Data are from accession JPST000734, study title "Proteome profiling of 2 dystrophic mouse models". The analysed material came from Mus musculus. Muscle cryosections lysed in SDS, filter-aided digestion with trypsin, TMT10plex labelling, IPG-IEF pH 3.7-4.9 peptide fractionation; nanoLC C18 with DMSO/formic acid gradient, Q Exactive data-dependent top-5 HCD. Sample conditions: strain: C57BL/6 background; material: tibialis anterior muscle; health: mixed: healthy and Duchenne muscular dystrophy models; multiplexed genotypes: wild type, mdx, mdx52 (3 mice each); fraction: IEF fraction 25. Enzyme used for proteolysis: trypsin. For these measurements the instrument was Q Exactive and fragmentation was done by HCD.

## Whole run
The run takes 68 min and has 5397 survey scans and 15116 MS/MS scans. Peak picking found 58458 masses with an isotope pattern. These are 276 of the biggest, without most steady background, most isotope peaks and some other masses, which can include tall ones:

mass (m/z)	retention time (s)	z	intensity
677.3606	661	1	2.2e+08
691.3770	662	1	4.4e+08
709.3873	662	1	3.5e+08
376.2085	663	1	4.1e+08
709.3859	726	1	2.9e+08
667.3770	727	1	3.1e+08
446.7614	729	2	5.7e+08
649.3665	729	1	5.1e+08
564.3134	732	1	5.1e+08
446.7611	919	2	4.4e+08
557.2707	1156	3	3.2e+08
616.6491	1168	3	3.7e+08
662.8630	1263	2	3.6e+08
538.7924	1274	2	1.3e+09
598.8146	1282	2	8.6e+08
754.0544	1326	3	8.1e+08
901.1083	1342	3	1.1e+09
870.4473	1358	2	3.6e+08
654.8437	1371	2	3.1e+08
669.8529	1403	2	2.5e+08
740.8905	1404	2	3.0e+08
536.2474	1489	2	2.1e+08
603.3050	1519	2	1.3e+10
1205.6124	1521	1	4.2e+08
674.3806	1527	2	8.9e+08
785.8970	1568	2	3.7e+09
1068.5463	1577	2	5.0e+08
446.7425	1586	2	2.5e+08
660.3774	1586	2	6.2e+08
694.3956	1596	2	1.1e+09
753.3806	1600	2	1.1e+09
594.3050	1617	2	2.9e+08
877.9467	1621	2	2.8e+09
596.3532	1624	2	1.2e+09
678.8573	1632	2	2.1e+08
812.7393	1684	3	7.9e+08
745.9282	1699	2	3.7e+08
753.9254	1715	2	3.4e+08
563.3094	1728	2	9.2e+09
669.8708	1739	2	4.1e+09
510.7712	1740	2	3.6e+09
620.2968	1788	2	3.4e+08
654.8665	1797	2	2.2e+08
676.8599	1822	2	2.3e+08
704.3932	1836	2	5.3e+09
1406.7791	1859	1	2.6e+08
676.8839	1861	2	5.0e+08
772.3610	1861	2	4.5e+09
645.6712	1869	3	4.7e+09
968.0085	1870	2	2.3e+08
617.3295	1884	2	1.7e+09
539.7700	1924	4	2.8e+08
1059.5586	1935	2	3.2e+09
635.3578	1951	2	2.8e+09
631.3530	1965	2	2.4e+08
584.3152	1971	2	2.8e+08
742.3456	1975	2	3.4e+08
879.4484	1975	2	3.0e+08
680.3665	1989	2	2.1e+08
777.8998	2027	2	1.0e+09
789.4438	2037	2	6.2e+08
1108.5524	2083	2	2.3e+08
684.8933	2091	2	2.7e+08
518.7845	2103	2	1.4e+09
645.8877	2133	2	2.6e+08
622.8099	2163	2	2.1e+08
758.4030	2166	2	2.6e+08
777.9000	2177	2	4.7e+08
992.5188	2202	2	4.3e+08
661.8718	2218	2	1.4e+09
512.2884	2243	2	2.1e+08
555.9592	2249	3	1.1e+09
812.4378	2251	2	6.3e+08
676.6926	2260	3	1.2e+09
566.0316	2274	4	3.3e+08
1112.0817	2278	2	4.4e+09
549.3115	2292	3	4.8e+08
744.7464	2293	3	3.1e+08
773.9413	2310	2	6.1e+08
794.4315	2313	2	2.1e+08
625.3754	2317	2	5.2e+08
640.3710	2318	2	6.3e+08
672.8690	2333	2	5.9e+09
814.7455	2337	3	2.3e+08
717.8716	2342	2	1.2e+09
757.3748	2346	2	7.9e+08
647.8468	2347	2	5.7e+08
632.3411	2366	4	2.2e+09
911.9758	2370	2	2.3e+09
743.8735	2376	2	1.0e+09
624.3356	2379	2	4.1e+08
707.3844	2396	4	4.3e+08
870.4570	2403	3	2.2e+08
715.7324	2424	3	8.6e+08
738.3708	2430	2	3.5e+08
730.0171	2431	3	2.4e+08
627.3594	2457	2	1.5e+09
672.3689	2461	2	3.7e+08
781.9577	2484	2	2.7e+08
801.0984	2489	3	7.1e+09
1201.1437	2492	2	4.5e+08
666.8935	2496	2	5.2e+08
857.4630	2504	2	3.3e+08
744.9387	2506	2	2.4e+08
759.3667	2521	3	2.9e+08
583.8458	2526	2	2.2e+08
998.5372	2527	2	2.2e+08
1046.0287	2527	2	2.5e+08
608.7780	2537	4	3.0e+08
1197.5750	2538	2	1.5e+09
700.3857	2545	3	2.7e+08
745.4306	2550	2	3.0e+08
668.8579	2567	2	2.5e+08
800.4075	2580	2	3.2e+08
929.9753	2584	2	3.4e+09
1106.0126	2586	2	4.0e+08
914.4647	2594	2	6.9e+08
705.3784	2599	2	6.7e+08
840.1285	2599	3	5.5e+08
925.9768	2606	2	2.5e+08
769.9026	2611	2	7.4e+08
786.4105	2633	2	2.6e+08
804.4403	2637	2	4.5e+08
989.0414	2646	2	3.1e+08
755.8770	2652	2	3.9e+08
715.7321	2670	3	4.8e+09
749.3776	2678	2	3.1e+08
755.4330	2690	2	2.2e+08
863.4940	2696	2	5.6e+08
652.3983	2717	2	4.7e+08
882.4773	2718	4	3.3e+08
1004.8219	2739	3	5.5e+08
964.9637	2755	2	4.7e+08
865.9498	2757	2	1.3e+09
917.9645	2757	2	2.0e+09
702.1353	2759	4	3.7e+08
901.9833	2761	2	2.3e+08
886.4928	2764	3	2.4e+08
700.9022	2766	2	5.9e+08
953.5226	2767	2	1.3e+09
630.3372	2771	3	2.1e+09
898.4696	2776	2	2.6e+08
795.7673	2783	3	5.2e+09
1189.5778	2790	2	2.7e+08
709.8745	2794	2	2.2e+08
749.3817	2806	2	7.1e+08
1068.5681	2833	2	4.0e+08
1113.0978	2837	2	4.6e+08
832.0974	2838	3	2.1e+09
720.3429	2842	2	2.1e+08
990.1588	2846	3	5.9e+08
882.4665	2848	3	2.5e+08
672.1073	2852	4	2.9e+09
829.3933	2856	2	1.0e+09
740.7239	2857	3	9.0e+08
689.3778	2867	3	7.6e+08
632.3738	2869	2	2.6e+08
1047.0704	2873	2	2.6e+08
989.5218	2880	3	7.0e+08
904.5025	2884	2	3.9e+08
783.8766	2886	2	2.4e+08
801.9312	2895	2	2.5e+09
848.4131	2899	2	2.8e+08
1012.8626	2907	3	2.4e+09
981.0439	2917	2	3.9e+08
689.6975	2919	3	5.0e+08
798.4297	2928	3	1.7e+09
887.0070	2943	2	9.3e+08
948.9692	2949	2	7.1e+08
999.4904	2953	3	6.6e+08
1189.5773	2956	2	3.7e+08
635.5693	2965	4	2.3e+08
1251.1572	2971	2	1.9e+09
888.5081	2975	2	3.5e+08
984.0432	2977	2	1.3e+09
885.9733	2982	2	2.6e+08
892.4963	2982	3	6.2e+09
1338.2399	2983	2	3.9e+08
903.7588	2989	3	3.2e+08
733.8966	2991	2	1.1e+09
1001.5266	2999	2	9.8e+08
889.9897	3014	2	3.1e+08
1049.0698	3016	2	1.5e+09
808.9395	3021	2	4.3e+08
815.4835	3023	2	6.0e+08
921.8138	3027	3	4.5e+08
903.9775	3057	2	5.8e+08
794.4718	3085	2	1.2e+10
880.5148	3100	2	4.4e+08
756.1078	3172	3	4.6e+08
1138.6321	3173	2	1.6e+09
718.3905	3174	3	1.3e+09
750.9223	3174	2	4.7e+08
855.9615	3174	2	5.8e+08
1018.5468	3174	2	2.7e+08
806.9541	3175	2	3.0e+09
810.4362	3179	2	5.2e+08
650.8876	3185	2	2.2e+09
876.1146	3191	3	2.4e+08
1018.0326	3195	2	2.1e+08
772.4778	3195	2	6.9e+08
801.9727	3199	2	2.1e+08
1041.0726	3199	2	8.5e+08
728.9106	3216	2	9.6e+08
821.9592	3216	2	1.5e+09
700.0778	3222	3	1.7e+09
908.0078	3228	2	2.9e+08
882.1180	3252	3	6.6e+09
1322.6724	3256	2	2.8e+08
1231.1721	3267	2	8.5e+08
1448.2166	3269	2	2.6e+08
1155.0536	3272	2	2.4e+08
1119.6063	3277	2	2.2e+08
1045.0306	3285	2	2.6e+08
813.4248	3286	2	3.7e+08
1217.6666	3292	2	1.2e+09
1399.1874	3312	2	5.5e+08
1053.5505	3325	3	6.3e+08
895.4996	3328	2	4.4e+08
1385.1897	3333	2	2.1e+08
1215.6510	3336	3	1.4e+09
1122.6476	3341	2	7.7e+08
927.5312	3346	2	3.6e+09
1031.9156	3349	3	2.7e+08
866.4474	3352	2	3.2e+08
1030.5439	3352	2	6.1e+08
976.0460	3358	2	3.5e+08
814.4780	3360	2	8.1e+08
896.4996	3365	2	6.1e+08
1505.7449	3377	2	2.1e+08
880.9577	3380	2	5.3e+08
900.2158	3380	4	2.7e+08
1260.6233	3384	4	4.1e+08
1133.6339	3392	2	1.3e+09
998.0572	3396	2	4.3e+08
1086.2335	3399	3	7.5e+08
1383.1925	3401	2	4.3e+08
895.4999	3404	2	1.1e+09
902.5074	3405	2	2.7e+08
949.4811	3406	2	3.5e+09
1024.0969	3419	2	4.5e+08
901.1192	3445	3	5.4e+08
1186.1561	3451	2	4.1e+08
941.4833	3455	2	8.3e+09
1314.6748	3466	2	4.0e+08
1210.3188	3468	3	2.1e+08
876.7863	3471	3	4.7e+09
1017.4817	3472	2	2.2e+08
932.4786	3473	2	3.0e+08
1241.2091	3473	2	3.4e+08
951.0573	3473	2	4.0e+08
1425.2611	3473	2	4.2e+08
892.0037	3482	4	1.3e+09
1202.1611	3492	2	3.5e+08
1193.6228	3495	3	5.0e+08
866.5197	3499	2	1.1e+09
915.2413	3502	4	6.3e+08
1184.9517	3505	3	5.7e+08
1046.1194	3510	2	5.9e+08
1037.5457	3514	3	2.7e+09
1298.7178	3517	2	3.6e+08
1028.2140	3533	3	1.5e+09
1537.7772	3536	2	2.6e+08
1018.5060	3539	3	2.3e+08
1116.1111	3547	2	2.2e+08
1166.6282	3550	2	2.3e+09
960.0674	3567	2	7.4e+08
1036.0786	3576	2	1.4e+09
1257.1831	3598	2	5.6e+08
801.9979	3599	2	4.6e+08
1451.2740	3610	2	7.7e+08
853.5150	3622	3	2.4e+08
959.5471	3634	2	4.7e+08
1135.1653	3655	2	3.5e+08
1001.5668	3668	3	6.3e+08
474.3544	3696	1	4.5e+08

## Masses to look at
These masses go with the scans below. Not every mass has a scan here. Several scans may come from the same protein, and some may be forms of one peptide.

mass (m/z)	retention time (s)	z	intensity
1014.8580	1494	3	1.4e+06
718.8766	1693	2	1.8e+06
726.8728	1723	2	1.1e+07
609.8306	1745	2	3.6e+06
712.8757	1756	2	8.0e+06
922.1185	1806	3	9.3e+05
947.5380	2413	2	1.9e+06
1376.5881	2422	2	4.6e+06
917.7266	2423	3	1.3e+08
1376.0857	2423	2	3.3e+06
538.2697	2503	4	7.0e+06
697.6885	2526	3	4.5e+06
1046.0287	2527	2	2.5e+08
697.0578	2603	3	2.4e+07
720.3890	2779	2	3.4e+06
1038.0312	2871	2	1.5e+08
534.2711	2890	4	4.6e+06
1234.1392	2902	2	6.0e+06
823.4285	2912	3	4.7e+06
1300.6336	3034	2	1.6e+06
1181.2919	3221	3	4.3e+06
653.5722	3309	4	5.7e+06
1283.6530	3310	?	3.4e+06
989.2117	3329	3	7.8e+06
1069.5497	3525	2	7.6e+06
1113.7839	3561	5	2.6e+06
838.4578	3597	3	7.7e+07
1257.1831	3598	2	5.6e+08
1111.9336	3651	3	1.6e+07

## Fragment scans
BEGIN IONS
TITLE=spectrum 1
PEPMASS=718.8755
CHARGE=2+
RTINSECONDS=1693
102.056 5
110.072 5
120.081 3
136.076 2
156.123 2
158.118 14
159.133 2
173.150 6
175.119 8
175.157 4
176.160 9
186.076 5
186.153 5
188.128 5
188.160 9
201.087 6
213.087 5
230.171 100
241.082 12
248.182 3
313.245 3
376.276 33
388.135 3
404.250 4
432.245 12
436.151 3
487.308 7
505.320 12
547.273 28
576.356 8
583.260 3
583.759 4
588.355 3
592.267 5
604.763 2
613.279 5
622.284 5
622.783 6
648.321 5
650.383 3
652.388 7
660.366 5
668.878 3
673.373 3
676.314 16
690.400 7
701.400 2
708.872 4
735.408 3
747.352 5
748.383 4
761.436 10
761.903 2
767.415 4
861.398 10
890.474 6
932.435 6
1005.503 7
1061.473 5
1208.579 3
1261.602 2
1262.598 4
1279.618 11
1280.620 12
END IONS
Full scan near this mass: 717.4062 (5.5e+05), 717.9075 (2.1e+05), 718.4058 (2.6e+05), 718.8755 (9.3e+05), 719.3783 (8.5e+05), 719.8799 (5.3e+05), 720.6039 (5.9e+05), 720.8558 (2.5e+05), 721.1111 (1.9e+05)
Interpreted peaks: immonium E (102.056); whole tag (230.171); y1 (376.276); a1 (404.250); b1 (432.245); y2-H2O (487.308); y2 (505.320); b2 (547.273); y3 (576.356); a3 (648.321); y4-NH3 (673.373); b3 (676.314); y4 (690.400); b4 (747.352); y5 (761.436); b5 (861.398); y6 (890.474); b6 (932.435); y7 (1005.503); b7 (1061.473)
Suggested sequence: [TMT6plex]-W[Oxidation]DEANAEK[TMT6plex] 90%

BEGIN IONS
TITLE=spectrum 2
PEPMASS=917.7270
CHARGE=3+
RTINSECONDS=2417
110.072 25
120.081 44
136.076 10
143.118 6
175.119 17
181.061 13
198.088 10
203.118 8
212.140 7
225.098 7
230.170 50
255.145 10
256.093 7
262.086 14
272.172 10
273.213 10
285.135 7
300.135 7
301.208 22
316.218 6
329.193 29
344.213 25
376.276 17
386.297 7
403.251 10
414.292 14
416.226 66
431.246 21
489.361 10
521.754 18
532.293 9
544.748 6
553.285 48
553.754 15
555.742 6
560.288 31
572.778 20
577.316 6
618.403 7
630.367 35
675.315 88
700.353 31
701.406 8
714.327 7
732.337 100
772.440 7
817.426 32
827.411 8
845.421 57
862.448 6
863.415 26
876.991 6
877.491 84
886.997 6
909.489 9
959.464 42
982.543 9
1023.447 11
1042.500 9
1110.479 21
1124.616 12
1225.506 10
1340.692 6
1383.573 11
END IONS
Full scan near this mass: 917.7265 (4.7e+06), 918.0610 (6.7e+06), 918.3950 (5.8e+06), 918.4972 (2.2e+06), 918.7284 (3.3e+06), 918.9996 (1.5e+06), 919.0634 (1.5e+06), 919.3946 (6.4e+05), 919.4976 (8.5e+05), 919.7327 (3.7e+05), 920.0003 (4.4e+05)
Interpreted peaks: immonium H (110.072); immonium F (120.081); immonium Y (136.076); y1 (175.119); internal-HS (225.098); whole tag (230.170); y2-NH3 (255.145); internal-NM[Oxidation] (262.086); y2 (272.172); internal-FH (285.135); a1 (316.218); y3 (329.193); b1 (344.213); a2 (403.251); y4 (416.226); b2 (431.246); a3 (532.293); y5 (553.285); y9^2 (555.742); b3 (560.288); b4 (675.315); y6 (700.353); b5-H2O (714.327); b5 (732.337); a6 (817.426); b6-H2O (827.411); b6 (845.421); y7 (863.415); b7 (959.464); y8 (1023.447); b8-CH4SO (1042.500); y9 (1110.479); y10 (1225.506); y12 (1383.573)
Suggested sequence: [TMT6plex]-NSEDGLNM[Oxidation]FDGTDSC[Carbamidomethyl]YFHSGPR 99%

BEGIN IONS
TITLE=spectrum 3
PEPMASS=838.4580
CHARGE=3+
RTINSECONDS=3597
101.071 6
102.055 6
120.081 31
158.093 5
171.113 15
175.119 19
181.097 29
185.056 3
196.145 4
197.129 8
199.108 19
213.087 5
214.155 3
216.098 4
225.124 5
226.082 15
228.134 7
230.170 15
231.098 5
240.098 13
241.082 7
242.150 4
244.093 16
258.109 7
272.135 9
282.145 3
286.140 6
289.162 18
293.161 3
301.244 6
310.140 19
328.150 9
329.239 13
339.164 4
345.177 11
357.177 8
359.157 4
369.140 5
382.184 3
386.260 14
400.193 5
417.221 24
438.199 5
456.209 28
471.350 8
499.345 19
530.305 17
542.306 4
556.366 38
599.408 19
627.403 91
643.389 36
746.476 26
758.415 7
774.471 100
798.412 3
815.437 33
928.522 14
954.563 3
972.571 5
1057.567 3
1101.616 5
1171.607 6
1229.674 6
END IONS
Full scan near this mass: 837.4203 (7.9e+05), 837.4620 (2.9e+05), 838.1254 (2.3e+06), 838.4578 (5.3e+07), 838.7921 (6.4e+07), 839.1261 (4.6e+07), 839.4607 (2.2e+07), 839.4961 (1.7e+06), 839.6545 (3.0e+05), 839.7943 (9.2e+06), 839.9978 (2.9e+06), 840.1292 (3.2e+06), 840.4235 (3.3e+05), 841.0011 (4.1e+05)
Interpreted peaks: immonium Q (101.071); immonium E (102.055); immonium F (120.081); y1-NH3 (158.093); internal-GI (171.113); y1 (175.119); internal-PT-H2O (181.097); internal-PT (199.108); internal-TE-H2O (213.087); internal-QI-CO (214.155); internal-NE-CO (216.098); internal-NE-H2O (226.082); internal-IN (228.134); whole tag (230.170); internal-TE (231.098); internal-EQ-H2O (240.098); internal-QI (242.150); internal-NE (244.093); internal-EQ (258.109); y2-NH3 (272.135); internal-IGD (286.140); y2 (289.162); a1 (301.244); internal-PTE-H2O (310.140); internal-PTE (328.150); b1 (329.239); internal-INE-H2O (339.164); internal-INE (357.177); internal-TEQ (359.157); b2 (386.260); y3-NH3 (400.193); y3 (417.221); internal-PTEQ (456.209); a3 (471.350); b3 (499.345); y4 (530.305); b4 (556.366); a5 (599.408); b5 (627.403); y5 (643.389); a6 (746.476); y6 (758.415); b6 (774.471); y7-NH3 (798.412); y7 (815.437); y8 (928.522); b8-H2O (954.563); b8 (972.571); y9 (1057.567); b9 (1101.616); y10 (1171.607); b10 (1229.674)
Suggested sequence: [TMT6plex]-VGIGAFPTEQINEIGDLLQNR 99%

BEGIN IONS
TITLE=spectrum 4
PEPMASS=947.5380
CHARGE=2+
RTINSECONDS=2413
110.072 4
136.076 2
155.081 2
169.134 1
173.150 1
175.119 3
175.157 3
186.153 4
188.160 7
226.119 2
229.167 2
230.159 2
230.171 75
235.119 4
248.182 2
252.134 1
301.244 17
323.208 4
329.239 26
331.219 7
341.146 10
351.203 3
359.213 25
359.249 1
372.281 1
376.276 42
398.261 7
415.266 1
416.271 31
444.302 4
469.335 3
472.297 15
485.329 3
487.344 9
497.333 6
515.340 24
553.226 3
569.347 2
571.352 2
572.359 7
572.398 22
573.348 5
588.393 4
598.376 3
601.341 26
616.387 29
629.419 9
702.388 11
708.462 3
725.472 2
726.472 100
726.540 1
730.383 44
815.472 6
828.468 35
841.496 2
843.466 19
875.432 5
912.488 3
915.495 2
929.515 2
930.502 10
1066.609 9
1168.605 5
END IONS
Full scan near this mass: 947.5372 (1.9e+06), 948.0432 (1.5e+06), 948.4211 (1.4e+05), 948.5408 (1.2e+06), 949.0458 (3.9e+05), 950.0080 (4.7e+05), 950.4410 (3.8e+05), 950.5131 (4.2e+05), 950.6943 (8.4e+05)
Interpreted peaks: internal-PG (155.081); internal-PQ (226.119); whole tag (230.171); internal-PGP (252.134); a1 (301.244); b1 (329.239); internal-DPQ (341.146); internal-PGPV (351.203); y1-NH3 (359.249); y1 (376.276); b2-H2O (398.261); b2 (416.271); a3 (487.344); b3-H2O (497.333); b3 (515.340); internal-PDPQD (553.226); y3 (572.398); a4 (588.393); b4-H2O (598.376); b4 (616.387); y4 (629.419); y5 (726.472); b6 (828.468); y6 (841.496); y8 (1066.609); b9 (1168.605)
Suggested sequence: [TMT6plex]-VSVTPDPQDPGPVK[TMT6plex] 99%

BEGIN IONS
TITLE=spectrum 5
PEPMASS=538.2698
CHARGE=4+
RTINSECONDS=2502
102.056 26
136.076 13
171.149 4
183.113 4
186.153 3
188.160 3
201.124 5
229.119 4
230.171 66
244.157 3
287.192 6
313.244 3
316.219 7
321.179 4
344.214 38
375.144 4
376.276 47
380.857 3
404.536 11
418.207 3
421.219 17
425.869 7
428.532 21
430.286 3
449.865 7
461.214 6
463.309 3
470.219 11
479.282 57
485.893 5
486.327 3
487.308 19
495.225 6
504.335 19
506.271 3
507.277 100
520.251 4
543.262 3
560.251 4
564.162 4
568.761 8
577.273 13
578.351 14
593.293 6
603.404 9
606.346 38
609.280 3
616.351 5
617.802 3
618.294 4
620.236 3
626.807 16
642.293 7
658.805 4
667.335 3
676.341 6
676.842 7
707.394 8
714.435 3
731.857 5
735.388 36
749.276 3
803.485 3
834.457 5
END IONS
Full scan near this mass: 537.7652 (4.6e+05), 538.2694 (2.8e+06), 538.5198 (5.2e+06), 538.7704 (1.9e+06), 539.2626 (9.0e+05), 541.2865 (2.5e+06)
Interpreted peaks: immonium E (102.056); immonium Y (136.076); internal-VE-CO (201.124); internal-VE (229.119); whole tag (230.171); y2-NH3^2 (244.157); b1 (287.192); a2 (316.219); b2 (344.214); y1 (376.276); y6-NH3^2 (470.219); a3 (479.282); y2-H2O (486.327); y2-NH3 (487.308); y2 (504.335); b3 (507.277); a4 (578.351); y3 (603.404); b4 (606.346); y9-CH4SO^2 (626.807); y9^2 (658.805); a5 (707.394); y4-H2O (714.435); b5 (735.388); y5 (803.485); b6 (834.457)
Suggested sequence: [TMT6plex]-GGYVEVVNM[Oxidation]DAEVQK[TMT6plex] + a calcium ion in place of two protons (+37.947 Da) (site open) 90%

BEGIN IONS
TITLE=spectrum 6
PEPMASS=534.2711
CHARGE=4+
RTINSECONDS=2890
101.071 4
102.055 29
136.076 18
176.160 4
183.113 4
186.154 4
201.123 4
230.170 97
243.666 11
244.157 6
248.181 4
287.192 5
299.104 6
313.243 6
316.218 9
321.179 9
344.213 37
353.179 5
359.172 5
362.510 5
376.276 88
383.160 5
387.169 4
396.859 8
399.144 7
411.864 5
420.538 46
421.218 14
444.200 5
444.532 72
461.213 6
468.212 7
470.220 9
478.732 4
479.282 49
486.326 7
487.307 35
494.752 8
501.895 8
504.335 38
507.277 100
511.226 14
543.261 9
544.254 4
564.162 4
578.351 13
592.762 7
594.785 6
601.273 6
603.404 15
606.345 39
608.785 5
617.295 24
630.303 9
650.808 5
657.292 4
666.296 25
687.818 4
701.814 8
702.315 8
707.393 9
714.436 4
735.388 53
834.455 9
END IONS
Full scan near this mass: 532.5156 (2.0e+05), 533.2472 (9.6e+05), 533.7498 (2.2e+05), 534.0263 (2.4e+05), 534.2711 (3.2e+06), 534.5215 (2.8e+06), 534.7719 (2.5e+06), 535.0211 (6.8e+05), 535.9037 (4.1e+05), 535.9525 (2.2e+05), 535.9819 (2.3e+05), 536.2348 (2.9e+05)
Against scan 5, this peptide measures about 15.99 Da lighter. Recurring here: scan 5's b2, b3, b4, b5, b6, y1, y2 and y3. Shifted by that mass, divided by the ion's charge: scan 5's y9^2 to 650.808.
Interpreted peaks: immonium Q (101.071); immonium E (102.055); immonium Y (136.076); whole tag (230.170); y2-NH3^2 (244.157); b1 (287.192); a2 (316.218); b2 (344.213); y1 (376.276); y6-NH3^2 (470.220); y6^2 (478.732); a3 (479.282); y2-H2O (486.326); y2-NH3 (487.307); y2 (504.335); b3 (507.277); y7^2 (544.254); a4 (578.351); y8-NH3^2 (592.762); y8^2 (601.273); y3 (603.404); b4 (606.345); y9^2 (650.808); a5 (707.393); y4-H2O (714.436); b5 (735.388); b6 (834.455)
Suggested sequence: [TMT6plex]-GGYVEVVNMDAEVQK[TMT6plex] plus a calcium ion in place of two protons (+37.947 Da), site not determined 90%

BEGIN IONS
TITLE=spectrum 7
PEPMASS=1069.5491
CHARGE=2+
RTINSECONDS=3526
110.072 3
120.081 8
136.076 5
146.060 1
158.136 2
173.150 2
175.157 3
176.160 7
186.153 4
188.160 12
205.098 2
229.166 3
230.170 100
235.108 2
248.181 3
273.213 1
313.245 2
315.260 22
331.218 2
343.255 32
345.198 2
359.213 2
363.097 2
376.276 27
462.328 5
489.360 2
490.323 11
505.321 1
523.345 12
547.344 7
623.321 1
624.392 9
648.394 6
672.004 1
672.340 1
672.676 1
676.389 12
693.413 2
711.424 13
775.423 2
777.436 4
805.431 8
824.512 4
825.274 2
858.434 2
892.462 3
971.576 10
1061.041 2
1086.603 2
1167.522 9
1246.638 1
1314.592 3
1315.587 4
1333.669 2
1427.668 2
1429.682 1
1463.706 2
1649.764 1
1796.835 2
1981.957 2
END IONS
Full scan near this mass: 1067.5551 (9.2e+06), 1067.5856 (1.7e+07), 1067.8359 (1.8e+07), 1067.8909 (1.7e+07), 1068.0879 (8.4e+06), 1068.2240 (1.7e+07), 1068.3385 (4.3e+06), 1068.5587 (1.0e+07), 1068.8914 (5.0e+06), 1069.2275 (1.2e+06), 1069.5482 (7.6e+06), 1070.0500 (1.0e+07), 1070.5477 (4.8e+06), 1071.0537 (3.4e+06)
Interpreted peaks: immonium F (120.081); internal-FG (205.098); whole tag (230.170); a1 (315.260); b1 (343.255); internal-SC[Carbamidomethyl]D (363.097); y1 (376.276); a2 (462.328); b2 (490.323); y2 (523.345); b3 (547.344); y3 (624.392); a4 (648.394); b4 (676.389); y4-H2O (693.413); y4 (711.424); a5 (777.436); b5 (805.431); y5 (824.512); b6 (892.462); y6 (971.576); parent-NH3^2 (1061.041); y7 (1086.603); b8 (1167.522); y8 (1246.638); b9 (1314.592); b9 M+1 (1315.587); y9 (1333.669); b10 (1427.668)
Suggested sequence: [TMT6plex]-LFGEESC[Carbamidomethyl]DFLSTFK[TMT6plex] 99%

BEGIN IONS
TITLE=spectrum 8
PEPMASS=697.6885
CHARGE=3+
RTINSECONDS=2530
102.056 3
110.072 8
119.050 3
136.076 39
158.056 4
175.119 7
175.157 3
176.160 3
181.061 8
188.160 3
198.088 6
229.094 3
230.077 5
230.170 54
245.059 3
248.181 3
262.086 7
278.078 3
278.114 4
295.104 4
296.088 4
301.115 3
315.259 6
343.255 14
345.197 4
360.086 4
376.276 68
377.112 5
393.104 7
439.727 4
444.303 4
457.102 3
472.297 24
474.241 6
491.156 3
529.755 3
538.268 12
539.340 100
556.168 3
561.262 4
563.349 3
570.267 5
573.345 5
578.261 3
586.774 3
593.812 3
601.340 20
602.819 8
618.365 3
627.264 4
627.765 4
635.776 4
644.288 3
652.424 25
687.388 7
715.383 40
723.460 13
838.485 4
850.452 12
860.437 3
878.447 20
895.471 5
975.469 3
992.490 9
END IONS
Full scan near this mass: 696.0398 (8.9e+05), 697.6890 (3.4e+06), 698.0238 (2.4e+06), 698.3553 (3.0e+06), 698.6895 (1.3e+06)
Interpreted peaks: immonium E (102.056); immonium Y (136.076); internal-ND (230.077); whole tag (230.170); internal-NM[Oxidation] (262.086); internal-NY (278.114); internal-NDA (301.115); a1 (315.259); b1 (343.255); y1 (376.276); internal-M[Oxidation]ND (377.112); a2 (444.303); b2 (472.297); internal-NM[Oxidation]ND (491.156); y2 (539.340); a3 (573.345); b3 (601.340); y3 (652.424); a4 (687.388); b4 (715.383); y4 (723.460); y5 (838.485); a5 (850.452); b5-H2O (860.437); b5 (878.447); b6-NH3 (975.469); b6 (992.490)
Suggested sequence: [TMT6plex]-LEENYNM[Oxidation]NDALYK[TMT6plex] 99%

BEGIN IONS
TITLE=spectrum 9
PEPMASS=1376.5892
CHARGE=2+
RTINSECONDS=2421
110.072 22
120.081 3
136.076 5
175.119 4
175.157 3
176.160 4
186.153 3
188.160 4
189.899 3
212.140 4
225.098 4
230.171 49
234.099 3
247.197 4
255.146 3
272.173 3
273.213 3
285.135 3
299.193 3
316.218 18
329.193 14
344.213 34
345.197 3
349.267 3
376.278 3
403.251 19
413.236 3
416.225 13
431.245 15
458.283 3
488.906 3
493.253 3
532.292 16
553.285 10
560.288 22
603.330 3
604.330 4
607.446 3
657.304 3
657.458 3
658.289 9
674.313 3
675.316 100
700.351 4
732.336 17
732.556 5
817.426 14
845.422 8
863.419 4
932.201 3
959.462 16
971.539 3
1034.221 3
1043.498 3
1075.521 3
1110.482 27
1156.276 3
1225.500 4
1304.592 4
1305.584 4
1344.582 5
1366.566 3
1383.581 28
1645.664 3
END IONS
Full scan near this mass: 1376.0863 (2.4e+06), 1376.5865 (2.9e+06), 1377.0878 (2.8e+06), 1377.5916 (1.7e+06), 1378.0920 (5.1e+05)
Interpreted peaks: immonium H (110.072); immonium F (120.081); immonium Y (136.076); y1 (175.119); internal-HS (225.098); whole tag (230.171); y2-NH3 (255.146); y2 (272.173); internal-FH (285.135); a1 (316.218); y3 (329.193); b1 (344.213); a2 (403.251); b2-H2O (413.236); y4 (416.225); b2 (431.245); a3 (532.292); y5 (553.285); b3 (560.288); b4-H2O (657.304); b4-NH3 (658.289); b4 (675.316); y6 (700.351); b5 (732.336); a6 (817.426); b6 (845.422); y7 (863.419); b7 (959.462); y9 (1110.482); y10 (1225.500); b10-CH4SO (1304.592); b10-CH4SO M+1 (1305.584); y12 (1383.581); y14 (1645.664)
Suggested sequence: [TMT6plex]-NSEDGLNM[Oxidation]FDGTDSC[Carbamidomethyl]YFHSGPR selected as M+1 99%

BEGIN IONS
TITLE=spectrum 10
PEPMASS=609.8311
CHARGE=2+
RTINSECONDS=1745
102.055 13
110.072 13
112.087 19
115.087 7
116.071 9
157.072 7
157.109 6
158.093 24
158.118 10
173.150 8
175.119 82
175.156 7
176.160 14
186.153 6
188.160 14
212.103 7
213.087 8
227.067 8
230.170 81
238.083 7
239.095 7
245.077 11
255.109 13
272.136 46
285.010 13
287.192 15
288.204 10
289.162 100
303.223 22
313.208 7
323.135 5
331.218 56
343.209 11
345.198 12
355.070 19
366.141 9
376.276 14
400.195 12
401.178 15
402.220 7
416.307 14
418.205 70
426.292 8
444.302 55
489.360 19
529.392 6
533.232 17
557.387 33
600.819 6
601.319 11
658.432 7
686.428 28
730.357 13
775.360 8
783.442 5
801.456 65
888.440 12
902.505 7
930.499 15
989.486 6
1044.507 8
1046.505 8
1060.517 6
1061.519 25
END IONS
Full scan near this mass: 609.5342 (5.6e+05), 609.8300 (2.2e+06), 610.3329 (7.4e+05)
Interpreted peaks: immonium E (102.055); immonium R-NH3 (112.087); y1-H2O (157.109); y1-NH3 (158.093); y1 (175.119); internal-ED-H2O (227.067); whole tag (230.170); internal-ED (245.077); y2-NH3 (272.136); y2 (289.162); a1 (303.223); b1 (331.218); y3-H2O (400.195); y3-NH3 (401.178); a2 (416.307); y3 (418.205); b2-H2O (426.292); b2 (444.302); a3 (529.392); y4 (533.232); b3 (557.387); parent-H2O^2 (600.819); parent-NH3^2 (601.319); a4 (658.432); b4 (686.428); y6 (775.360); b5-H2O (783.442); b5 (801.456); y7 (888.440); a6 (902.505); b6 (930.499)
Suggested sequence: [TMT6plex]-TILEDENR 99%

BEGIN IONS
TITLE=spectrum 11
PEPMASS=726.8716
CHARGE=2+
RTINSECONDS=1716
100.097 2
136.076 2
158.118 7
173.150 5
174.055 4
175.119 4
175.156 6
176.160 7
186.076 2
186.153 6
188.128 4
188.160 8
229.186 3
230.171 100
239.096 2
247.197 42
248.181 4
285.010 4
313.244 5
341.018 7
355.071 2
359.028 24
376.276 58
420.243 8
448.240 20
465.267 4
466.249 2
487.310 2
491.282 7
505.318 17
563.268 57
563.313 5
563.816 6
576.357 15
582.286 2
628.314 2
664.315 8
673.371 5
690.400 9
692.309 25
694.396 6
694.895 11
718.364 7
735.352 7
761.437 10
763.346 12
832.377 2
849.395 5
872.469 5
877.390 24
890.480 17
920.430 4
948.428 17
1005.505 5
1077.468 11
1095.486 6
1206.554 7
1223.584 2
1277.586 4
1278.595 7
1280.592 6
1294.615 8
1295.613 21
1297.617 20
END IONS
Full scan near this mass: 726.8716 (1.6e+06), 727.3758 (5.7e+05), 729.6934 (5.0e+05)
Against scan 1, this peptide measures about 15.99 Da heavier. Recurring here: scan 1's y1, y2, y3, y4, y5, y6 and y7. Shifted by that mass: that scan's b1 to 448.240, b2 to 563.268, b3 to 692.309, b4 to 763.346, b5 to 877.390.
Interpreted peaks: whole tag (230.171); y1 (376.276); a1 (420.243); b1 (448.240); y2-H2O (487.310); y2 (505.318); b2 (563.268); y3 (576.357); a3 (664.315); y4-NH3 (673.371); y4 (690.400); b3 (692.309); parent-NH3^2 (718.364); a4 (735.352); y5 (761.437); b4 (763.346); a5 (849.395); y6-H2O (872.469); b5 (877.390); y6 (890.480); a6 (920.430); b6 (948.428); y7 (1005.505); b7 (1077.468)
Suggested sequence: [TMT6plex]-W[Dioxidation]DEANAEK[TMT6plex] 90%

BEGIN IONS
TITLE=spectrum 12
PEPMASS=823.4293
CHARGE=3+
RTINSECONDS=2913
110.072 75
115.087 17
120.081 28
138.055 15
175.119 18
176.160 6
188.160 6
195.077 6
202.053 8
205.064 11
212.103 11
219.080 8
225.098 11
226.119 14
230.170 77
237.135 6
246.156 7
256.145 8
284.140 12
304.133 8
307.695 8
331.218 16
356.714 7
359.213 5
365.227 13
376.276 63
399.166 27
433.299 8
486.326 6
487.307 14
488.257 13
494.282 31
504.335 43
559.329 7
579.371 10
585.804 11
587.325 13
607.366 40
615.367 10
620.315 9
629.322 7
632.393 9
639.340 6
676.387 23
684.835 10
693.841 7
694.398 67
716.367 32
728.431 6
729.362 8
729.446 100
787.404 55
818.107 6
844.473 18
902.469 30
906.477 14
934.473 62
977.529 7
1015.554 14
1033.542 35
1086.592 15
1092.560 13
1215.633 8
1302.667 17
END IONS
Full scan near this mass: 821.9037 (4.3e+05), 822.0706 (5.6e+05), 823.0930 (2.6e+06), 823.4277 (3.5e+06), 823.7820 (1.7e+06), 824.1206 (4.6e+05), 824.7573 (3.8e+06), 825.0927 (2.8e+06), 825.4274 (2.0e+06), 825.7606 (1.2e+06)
Interpreted peaks: whole tag (230.170); internal-M[Oxidation]GV (304.133); b1 (331.218); y4-NH3^2 (356.714); y4^2 (365.227); y1 (376.276); internal-PWD (399.166); y2-H2O (486.326); y2-NH3 (487.307); b2 (494.282); y2 (504.335); a3 (579.371); b3 (607.366); y3-NH3 (615.367); y3 (632.393); b4-H2O (676.387); b4 (694.398); y4 (729.446); y5 (844.473); b6 (977.529); b7 (1092.560); b9-NH3 (1302.667)
Suggested sequence: [TMT6plex]-TYISPWDRAM[Oxidation]GVDPQQK[TMT6plex] selected as M+2 90%

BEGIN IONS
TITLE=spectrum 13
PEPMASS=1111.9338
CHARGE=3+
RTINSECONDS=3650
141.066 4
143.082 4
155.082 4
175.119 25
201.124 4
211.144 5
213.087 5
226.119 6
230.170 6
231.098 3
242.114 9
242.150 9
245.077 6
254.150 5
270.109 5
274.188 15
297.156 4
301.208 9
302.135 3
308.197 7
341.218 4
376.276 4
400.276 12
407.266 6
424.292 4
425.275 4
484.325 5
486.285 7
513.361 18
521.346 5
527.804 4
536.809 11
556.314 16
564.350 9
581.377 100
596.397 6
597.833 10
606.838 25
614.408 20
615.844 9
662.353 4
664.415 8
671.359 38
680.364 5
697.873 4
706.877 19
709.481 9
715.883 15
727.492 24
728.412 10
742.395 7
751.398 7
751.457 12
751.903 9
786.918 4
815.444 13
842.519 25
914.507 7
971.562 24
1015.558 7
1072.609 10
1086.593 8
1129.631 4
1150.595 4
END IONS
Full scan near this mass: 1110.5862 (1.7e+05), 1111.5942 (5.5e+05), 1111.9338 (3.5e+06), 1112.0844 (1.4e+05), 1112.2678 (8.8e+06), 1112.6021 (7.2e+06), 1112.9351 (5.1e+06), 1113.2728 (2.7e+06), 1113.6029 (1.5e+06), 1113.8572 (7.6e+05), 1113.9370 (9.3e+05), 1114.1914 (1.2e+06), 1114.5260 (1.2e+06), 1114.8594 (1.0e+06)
Interpreted peaks: internal-AA (143.082); y1 (175.119); internal-TV (201.124); internal-PI (211.144); internal-ET-H2O (213.087); whole tag (230.170); internal-ET (231.098); internal-LQ (242.150); internal-DE (245.077); y2 (274.188); b1 (301.208); internal-TEA (302.135); internal-PPI (308.197); internal-VLQ (341.218); b2 (400.276); internal-PPIV (407.266); y4 (484.325); b3 (513.361); y5-NH3 (564.350); y5 (581.377); b4-H2O (596.397); b4 (614.408); y6-CH4SO (664.415); y12-H2O^2 (680.364); b5-H2O (709.481); b5 (727.492); y6 (728.412); y7 (815.444); b6 (842.519); y8-CH4SO (914.507); b7 (971.562); y9-CH4SO (1015.558); b8 (1072.609); y10-CH4SO (1086.593); b9 (1129.631); y10 (1150.595)
Suggested sequence: [TMT6plex]-AVLTIDETGTEAAAATVLQVATYSM[Oxidation]PPIVR 99%

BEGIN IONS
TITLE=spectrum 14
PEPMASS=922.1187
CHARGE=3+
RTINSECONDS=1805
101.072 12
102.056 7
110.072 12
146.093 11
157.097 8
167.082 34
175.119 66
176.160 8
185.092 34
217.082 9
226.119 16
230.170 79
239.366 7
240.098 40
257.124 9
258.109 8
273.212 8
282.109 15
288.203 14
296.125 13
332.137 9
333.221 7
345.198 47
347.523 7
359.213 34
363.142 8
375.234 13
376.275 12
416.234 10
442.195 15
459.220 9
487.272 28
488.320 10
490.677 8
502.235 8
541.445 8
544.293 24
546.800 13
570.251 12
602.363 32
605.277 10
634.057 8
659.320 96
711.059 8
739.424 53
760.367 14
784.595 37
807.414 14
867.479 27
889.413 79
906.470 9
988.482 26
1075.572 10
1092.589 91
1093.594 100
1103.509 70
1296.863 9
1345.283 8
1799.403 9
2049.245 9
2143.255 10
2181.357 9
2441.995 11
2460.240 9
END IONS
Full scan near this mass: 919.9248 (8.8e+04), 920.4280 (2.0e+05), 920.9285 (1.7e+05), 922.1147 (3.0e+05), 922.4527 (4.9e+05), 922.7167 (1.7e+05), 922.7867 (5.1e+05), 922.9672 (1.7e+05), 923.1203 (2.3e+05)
Interpreted peaks: immonium Q (101.072); immonium E (102.056); immonium H (110.072); internal-PS-CO (157.097); internal-PS-H2O (167.082); y1 (175.119); internal-PS (185.092); internal-DT (217.082); internal-QP (226.119); whole tag (230.170); internal-EQ-H2O (240.098); internal-QQ (257.124); internal-EQ (258.109); y2 (288.203); b1 (359.213); y3 (375.234); b2 (416.234); internal-PSEQ (442.195); b3 (487.272); y4 (488.320); b4 (544.293); y9^2 (546.800); internal-PSEQQ (570.251); y5 (602.363); internal-PQQHN (605.277); b5 (659.320); y6 (739.424); b6 (760.367); y7 (867.479); b7 (889.413); b8 (988.482); y9-NH3 (1075.572); y9 (1092.589); y9 M+1 (1093.594); b9 (1103.509)
Suggested sequence: [TMT6plex]-EGAGDTEVDPSEQQPQQHNLSLR 99%

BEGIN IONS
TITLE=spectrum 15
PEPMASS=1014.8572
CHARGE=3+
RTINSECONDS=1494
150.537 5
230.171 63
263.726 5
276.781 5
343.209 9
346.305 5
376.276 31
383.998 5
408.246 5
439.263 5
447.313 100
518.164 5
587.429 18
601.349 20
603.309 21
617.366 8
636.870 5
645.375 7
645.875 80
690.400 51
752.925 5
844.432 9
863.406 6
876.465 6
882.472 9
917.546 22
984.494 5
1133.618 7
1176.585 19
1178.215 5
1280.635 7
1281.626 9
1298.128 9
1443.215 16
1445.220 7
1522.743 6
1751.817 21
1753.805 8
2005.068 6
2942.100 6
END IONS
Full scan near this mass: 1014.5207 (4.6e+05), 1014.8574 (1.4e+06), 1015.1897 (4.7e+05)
Interpreted peaks: whole tag (230.171); y1 (376.276); y2 (447.313); b1 (587.429); internal-DGK[TMT6plex]A (601.349); y8^2 (617.366); y9-H2O^2 (636.870); y9^2 (645.875); y5 (690.400); y11^2 (752.925); y7 (876.465); b5 (917.546); b16^2 (1176.585); b19^2 (1298.128); b12 (1751.817)
Suggested sequence: [TMT6plex]-K[TMT6plex]GTGDC[Carbamidomethyl]SDEEVDGK[TMT6plex]ADGADAK[TMT6plex] selected as M+1 90%

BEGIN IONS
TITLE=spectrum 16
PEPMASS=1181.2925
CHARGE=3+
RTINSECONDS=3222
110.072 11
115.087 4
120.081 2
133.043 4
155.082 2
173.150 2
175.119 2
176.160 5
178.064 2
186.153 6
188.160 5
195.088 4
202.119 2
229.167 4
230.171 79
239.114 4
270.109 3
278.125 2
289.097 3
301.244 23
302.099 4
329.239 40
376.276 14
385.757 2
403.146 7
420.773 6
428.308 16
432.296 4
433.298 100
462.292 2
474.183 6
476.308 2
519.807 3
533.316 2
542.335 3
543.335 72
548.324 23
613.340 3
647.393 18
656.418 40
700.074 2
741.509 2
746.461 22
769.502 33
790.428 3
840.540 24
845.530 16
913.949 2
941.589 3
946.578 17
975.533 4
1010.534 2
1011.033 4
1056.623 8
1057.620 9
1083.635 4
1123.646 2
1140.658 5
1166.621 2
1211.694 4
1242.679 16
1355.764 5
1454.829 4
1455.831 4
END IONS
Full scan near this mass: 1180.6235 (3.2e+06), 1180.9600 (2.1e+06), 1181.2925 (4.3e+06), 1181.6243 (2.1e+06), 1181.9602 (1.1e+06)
Interpreted peaks: immonium H (110.072); immonium C(cam) (133.043); internal-GH (195.088); whole tag (230.171); internal-HT (239.114); internal-C[Carbamidomethyl]Q (289.097); a1 (301.244); internal-DAD (302.099); b1 (329.239); y1 (376.276); internal-TDAD (403.146); b2 (428.308); y2 (433.298); y8-H2O^2 (533.316); b3 (543.335); y3 (548.324); y4 (647.393); b4 (656.418); a5 (741.509); y5 (746.461); b5 (769.502); b6 (840.540); y6 (845.530); b7 (941.589); y7 (946.578); b8 (1056.623); b8 M+1 (1057.620); y8 (1083.635); y9 (1140.658); y10 (1211.694); b10 (1242.679); b11 (1355.764); b12 (1454.829); b12 M+1 (1455.831)
Suggested sequence: [TMT6plex]-VVDLLATDADIVSRC[Carbamidomethyl]QGGN[Deamidated]NAGHTVVVDGK[TMT6plex] selected as M+2 35% / [TMT6plex]-VVDLLATDADIVSRC[Carbamidomethyl]QGGNN[Deamidated]AGHTVVVDGK[TMT6plex] selected as M+2 30% / [TMT6plex]-VVDLLATDADIVSRC[Carbamidomethyl]Q[Deamidated]GGNNAGHTVVVDGK[TMT6plex] selected as M+2 20%

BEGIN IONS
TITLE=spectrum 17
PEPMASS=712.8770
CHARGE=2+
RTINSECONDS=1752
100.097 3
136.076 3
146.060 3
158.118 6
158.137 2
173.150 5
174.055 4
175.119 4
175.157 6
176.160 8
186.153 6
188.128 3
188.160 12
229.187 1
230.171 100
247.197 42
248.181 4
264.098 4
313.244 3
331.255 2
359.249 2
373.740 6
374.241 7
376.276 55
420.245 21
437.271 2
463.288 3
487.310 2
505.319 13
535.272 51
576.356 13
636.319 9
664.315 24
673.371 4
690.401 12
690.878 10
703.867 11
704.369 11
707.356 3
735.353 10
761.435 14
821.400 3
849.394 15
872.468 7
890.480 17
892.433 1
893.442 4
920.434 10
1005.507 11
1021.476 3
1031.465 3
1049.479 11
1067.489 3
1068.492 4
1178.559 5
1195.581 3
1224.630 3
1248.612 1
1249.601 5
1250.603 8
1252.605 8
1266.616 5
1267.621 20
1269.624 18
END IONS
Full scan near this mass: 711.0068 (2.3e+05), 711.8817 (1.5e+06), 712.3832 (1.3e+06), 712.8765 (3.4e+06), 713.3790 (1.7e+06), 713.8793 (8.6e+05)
Compared with scan 1, this peptide measures about 12.00 Da lighter. The peaks in common include that scan's y1, y2, y3, y4, y5, y6 and y7. Moved by the same mass: that scan's b1 to 420.245, b2 to 535.272, b3 to 664.315, b4 to 735.353, b5 to 849.394.
Interpreted peaks: whole tag (230.171); y1-NH3 (359.249); y1 (376.276); b1 (420.245); y2-H2O (487.310); y2 (505.319); b2 (535.272); y3 (576.356); a3 (636.319); b3 (664.315); y4-NH3 (673.371); y4 (690.401); parent-H2O^2 (703.867); parent-NH3^2 (704.369); a4 (707.356); b4 (735.353); y5 (761.435); a5 (821.400); b5 (849.394); y6-H2O (872.468); y6 (890.480); a6 (892.433); b6 (920.434); y7 (1005.507); a7 (1021.476); b7-H2O (1031.465); b7 (1049.479)
Suggested sequence: [TMT6plex]-W[Trp->Kynurenin]DEANAEK[TMT6plex] 90%

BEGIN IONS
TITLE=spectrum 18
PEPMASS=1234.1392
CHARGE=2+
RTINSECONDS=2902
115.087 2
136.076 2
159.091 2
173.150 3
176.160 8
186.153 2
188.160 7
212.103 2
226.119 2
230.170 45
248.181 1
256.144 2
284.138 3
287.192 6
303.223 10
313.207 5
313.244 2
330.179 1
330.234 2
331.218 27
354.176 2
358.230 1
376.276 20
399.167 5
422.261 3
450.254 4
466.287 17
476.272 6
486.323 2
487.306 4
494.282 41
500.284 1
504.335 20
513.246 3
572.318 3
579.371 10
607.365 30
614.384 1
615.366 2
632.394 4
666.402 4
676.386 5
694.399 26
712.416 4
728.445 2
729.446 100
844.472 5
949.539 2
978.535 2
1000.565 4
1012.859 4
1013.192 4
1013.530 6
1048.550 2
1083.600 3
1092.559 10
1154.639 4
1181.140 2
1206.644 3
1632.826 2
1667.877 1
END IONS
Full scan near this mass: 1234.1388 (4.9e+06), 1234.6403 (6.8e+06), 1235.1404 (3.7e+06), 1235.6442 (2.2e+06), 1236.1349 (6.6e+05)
Interpreted peaks: immonium Y (136.076); immonium W (159.091); internal-PQ (226.119); whole tag (230.170); internal-PW-CO (256.144); internal-PW (284.138); a1 (303.223); b1 (331.218); internal-PQQ (354.176); y1 (376.276); internal-PWD (399.167); a2 (466.287); b2-H2O (476.272); y2-H2O (486.323); y2-NH3 (487.306); b2 (494.282); y2 (504.335); a3 (579.371); b3 (607.365); y3-H2O (614.384); y3-NH3 (615.366); y3 (632.394); a4 (666.402); b4-H2O (676.386); b4 (694.399); y4-NH3 (712.416); y4 (729.446); y5 (844.472); y7 (1000.565); y8-CH4SO (1083.600); b7 (1092.559); y9-CH4SO (1154.639)
Suggested sequence: [TMT6plex]-TYISPWDRAM[Oxidation]GVDPQQK[TMT6plex] selected as M+1 90%

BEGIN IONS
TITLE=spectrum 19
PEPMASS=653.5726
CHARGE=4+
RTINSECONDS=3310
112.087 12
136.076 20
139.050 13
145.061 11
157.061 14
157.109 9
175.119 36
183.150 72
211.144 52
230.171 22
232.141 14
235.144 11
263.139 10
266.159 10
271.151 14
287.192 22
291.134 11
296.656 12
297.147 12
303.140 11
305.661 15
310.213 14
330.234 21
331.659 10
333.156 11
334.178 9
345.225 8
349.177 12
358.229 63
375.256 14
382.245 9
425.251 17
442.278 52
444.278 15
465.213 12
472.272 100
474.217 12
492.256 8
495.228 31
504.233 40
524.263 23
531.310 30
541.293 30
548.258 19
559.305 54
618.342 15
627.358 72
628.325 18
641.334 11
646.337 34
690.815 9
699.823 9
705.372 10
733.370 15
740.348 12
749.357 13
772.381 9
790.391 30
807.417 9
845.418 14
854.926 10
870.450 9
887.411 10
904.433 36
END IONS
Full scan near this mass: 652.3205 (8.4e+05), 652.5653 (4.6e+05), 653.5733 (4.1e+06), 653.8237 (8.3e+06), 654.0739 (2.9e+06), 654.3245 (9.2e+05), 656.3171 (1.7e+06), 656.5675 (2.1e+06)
Interpreted peaks: immonium R-NH3 (112.087); immonium Y (136.076); internal-SG (145.061); y1-H2O (157.109); y1 (175.119); internal-PL-CO (183.150); internal-PL (211.144); whole tag (230.171); y2 (232.141); internal-VY-CO (235.144); internal-VY (263.139); b1 (287.192); internal-PLV (310.213); a2 (330.234); y3 (345.225); b2 (358.229); y4-NH3 (425.251); y4 (442.278); a3 (444.278); b3 (472.272); a4 (531.310); b4-H2O (541.293); b4 (559.305); a5 (618.342); y6 (627.358); b5-H2O (628.325); b5 (646.337); y13-H2O^2 (690.815); y13^2 (699.823); a6 (705.372); b6 (733.370); y14-H2O^2 (740.348); y14^2 (749.357); b7-H2O (772.381); b7 (790.391); y16-H2O^2 (845.418); y9 (870.450); b8-NH3 (887.411); b8 (904.433)
Suggested sequence: [TMT6plex]-GANSSSGNPLVYLDVGADGQPLGR and a calcium ion in place of two protons (+37.947 Da), position not fixed by the fragments 90%

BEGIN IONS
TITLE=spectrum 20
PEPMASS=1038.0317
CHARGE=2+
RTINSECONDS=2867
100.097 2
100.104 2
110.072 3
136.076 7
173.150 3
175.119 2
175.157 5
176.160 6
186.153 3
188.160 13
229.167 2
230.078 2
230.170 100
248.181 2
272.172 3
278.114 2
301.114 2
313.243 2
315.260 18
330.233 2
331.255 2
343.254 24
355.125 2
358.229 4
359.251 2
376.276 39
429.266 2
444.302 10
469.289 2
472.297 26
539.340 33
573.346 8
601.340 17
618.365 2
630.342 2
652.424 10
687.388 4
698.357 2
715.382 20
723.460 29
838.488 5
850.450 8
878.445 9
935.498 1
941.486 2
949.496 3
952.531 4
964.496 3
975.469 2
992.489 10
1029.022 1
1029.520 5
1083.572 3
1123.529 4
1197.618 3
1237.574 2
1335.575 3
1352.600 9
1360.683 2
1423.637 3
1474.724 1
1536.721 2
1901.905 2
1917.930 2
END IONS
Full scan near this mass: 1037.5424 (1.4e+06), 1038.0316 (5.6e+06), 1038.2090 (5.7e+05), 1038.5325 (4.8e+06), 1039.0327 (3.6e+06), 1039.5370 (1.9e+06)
Relative to scan 8, the neutral mass is about 15.99 Da lighter. Shared peaks include scan 8's b4, b5, b6, y1, y2, y3, y4 and y5.
Interpreted peaks: immonium Y (136.076); internal-ND (230.078); whole tag (230.170); internal-NY (278.114); internal-NDA (301.114); a1 (315.260); b1 (343.254); y1-NH3 (359.251); y1 (376.276); a2 (444.302); b2 (472.297); y2 (539.340); a3 (573.346); b3 (601.340); y3 (652.424); a4 (687.388); b4-NH3 (698.357); b4 (715.382); y4 (723.460); y5 (838.488); a5 (850.450); b5 (878.445); y6-NH3 (935.498); y6 (952.531); a6 (964.496); b6-NH3 (975.469); b6 (992.489); parent-H2O^2 (1029.022); parent-NH3^2 (1029.520); y7 (1083.572); b7 (1123.529); y8 (1197.618); b8 (1237.574); b9-NH3 (1335.575); b9 (1352.600); y9 (1360.683); b10 (1423.637); y10 (1474.724); b11 (1536.721)
Suggested sequence: [TMT6plex]-LEENYNMNDALYK[TMT6plex] 99%

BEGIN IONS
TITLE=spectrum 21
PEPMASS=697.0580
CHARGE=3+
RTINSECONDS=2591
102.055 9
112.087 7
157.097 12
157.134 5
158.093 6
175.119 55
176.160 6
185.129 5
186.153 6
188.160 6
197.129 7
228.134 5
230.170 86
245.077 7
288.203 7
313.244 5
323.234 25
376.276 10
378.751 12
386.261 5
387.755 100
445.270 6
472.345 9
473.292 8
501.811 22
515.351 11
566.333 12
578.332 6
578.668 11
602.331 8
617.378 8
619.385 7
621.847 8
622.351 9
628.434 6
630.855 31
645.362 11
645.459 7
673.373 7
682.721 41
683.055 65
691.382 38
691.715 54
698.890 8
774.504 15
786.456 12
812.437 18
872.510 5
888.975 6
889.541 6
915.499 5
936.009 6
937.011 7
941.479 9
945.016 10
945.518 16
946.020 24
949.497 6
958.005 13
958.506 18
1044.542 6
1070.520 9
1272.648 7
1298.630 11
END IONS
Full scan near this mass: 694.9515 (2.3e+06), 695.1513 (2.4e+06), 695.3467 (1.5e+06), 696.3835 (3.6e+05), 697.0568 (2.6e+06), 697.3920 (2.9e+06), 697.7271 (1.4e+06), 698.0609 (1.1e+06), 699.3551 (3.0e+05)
Interpreted peaks: immonium E (102.055); immonium R-NH3 (112.087); y1-NH3 (158.093); y1 (175.119); whole tag (230.170); y2 (288.203); y3^2 (323.234); y5^2 (445.270); y6^2 (501.811); y7^2 (566.333); internal-EN[Deamidated]K[TMT6plex] (602.331); y3-NH3 (628.434); y3 (645.459); parent-NH3^3 (691.382); parent-NH3^3 M+1 (691.715); y5-NH3 (872.510); b7-NH3 (941.479); b7 (958.506); b8-NH3 (1070.520)
Suggested sequence: [TMT6plex]-ALEEANTELEN[Deamidated]K[TMT6plex]IR 50% / [TMT6plex]-ALEEANTELN[Deamidated]EK[TMT6plex]IR 5%

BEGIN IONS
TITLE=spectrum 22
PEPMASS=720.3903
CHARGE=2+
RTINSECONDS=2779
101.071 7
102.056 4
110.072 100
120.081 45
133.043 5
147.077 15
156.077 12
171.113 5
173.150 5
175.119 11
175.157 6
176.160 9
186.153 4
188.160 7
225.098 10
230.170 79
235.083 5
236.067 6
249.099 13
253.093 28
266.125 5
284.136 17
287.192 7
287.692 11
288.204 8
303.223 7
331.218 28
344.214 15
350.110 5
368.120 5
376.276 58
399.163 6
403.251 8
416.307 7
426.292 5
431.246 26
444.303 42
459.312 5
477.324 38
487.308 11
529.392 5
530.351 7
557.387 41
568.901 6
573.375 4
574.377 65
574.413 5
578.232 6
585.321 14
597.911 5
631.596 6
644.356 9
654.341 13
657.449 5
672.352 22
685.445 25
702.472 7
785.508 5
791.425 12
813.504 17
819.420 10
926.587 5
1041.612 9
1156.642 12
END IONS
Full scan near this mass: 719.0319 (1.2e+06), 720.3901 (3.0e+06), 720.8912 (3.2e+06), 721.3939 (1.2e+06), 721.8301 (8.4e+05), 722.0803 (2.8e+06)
Interpreted peaks: immonium Q (101.071); immonium H (110.072); y1 (147.077); whole tag (230.170); y2-H2O (266.125); y2 (284.136); a1 (303.223); b1 (331.218); internal-DDH (368.120); y3 (399.163); a2 (416.307); b2-H2O (426.292); b2 (444.303); a3 (529.392); b3 (557.387); a4 (657.449); b4 (685.445); a5 (785.508); b5 (813.504); b6 (926.587); b7 (1041.612); b8 (1156.642)
Suggested sequence: [TMT6plex]-TLLQQLDDHQ 99%

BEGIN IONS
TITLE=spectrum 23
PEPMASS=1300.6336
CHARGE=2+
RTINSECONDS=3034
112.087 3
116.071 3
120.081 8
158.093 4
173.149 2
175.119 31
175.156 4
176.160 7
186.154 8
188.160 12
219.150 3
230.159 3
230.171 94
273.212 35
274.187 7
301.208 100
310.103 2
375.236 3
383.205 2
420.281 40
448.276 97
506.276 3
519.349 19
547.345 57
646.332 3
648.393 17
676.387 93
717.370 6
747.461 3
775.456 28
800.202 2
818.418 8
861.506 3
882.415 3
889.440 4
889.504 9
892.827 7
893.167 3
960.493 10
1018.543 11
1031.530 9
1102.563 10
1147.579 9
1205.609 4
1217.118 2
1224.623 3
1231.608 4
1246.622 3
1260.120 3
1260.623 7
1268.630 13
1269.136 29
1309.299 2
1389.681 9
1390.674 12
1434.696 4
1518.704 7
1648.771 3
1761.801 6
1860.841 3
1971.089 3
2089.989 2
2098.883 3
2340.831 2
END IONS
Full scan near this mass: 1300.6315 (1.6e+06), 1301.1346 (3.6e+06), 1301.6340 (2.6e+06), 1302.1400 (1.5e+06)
Interpreted peaks: immonium R-NH3 (112.087); immonium F (120.081); y1-NH3 (158.093); y1 (175.119); whole tag (230.171); a1 (273.212); y2 (274.187); b1 (301.208); y3 (375.236); a2 (420.281); b2 (448.276); y4 (506.276); a3 (519.349); b3 (547.345); y6-CH4SO (646.332); a4 (648.393); b4 (676.387); y7-CH4SO (717.370); a5 (747.461); b5 (775.456); y8-CH4SO (818.418); a6 (861.506); y8 (882.415); b6 (889.504); y10-CH4SO (960.493); b7 (1018.543); y11-CH4SO (1031.530); y12-CH4SO (1102.563); b8 (1147.579); y13-CH4SO (1231.608); parent-CH4SO^2 (1268.630); parent-CH4SO^2 M+1 (1269.136); y15-CH4SO (1389.681); y15-CH4SO M+1 (1390.674); b11 (1434.696); y18-CH4SO (1761.801)
Suggested sequence: [TMT6plex]-AFVEVNEEGTEAAAATAGM[Oxidation]MTVR 95%

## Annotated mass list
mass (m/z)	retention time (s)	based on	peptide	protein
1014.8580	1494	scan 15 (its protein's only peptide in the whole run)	[TMT6plex]-K[TMT6plex]GTGDC[Carbamidomethyl]SDEEVDGK[TMT6plex]ADGADAK[TMT6plex] selected as M+1	Myh9 (rests on one peptide)
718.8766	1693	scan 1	[TMT6plex]-W[Oxidation]DEANAEK[TMT6plex]	Osbp
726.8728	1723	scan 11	[TMT6plex]-W[Dioxidation]DEANAEK[TMT6plex]	Osbp
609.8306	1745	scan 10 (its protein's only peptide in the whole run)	[TMT6plex]-TILEDENR	Ldlr (rests on one peptide)
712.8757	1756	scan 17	[TMT6plex]-W[Trp->Kynurenin]DEANAEK[TMT6plex]	Osbp
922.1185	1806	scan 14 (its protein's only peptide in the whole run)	[TMT6plex]-EGAGDTEVDPSEQQPQQHNLSLR	Dido1 (rests on one peptide)
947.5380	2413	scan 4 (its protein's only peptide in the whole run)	[TMT6plex]-VSVTPDPQDPGPVK[TMT6plex]	Mylk2 (rests on one peptide)
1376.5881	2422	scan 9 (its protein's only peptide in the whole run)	[TMT6plex]-NSEDGLNM[Oxidation]FDGTDSC[Carbamidomethyl]YFHSGPR selected as M+1	Gbe1 (rests on one peptide)
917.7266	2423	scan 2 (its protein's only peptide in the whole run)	[TMT6plex]-NSEDGLNM[Oxidation]FDGTDSC[Carbamidomethyl]YFHSGPR	Gbe1 (rests on one peptide)
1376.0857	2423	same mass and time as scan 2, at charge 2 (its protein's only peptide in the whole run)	[TMT6plex]-NSEDGLNM[Oxidation]FDGTDSC[Carbamidomethyl]YFHSGPR	Gbe1 (rests on one peptide)
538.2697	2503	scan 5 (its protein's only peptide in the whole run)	[TMT6plex]-GGYVEVVNM[Oxidation]DAEVQK[TMT6plex], carrying a calcium ion in place of two protons (+37.947 Da) at an undetermined site	Gpt (rests on one peptide)
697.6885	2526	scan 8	[TMT6plex]-LEENYNM[Oxidation]NDALYK[TMT6plex]	Serpinb6
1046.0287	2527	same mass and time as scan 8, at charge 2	[TMT6plex]-LEENYNM[Oxidation]NDALYK[TMT6plex]	Serpinb6
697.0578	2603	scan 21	[TMT6plex]-ALEEANTELEN[Deamidated]K[TMT6plex]IR (uncertain)	-
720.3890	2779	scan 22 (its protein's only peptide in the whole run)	[TMT6plex]-TLLQQLDDHQ	Prpf40b (rests on one peptide)
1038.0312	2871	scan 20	[TMT6plex]-LEENYNMNDALYK[TMT6plex]	Serpinb6
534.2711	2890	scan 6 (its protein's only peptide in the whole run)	[TMT6plex]-GGYVEVVNMDAEVQK[TMT6plex] and a calcium ion in place of two protons (+37.947 Da), position not fixed by the fragments	Gpt (rests on one peptide)
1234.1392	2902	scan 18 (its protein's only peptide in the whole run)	[TMT6plex]-TYISPWDRAM[Oxidation]GVDPQQK[TMT6plex] selected as M+1	Myoz1 (rests on one peptide)
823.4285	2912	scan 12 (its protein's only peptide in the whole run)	[TMT6plex]-TYISPWDRAM[Oxidation]GVDPQQK[TMT6plex] selected as M+2	Myoz1 (rests on one peptide)
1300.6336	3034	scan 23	[TMT6plex]-AFVEVNEEGTEAAAATAGM[Oxidation]MTVR	Serpinb6
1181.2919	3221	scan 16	[TMT6plex]-VVDLLATDADIVSRC[Carbamidomethyl]QGGN[Deamidated]NAGHTVVVDGK[TMT6plex] selected as M+2 (uncertain)	Adss1
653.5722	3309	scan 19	[TMT6plex]-GANSSSGNPLVYLDVGADGQPLGR and a calcium ion in place of two protons (+37.947 Da), position not fixed by the fragments	Ppif
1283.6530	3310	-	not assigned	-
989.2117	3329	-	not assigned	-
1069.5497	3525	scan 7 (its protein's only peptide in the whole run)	[TMT6plex]-LFGEESC[Carbamidomethyl]DFLSTFK[TMT6plex]	Serpinb8 (rests on one peptide)
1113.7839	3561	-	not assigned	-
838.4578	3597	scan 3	[TMT6plex]-VGIGAFPTEQINEIGDLLQNR	Adss1
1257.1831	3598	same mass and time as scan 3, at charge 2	[TMT6plex]-VGIGAFPTEQINEIGDLLQNR	Adss1
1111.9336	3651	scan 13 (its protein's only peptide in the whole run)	[TMT6plex]-AVLTIDETGTEAAAATVLQVATYSM[Oxidation]PPIVR	Serpina1d (rests on one peptide)

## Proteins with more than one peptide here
- Scans 3 and 16: 2 peptides of Adenylosuccinate synthetase isozyme 1 (Adss1, P28650). These scans cover residues 49-78 and 305-325 of its 457 residues.
- Scans 8, 20 and 23: 2 peptides of Serpin B6 (Serpinb6, Q60854). These scans cover residues 278-290 and 321-343 of its 378 residues.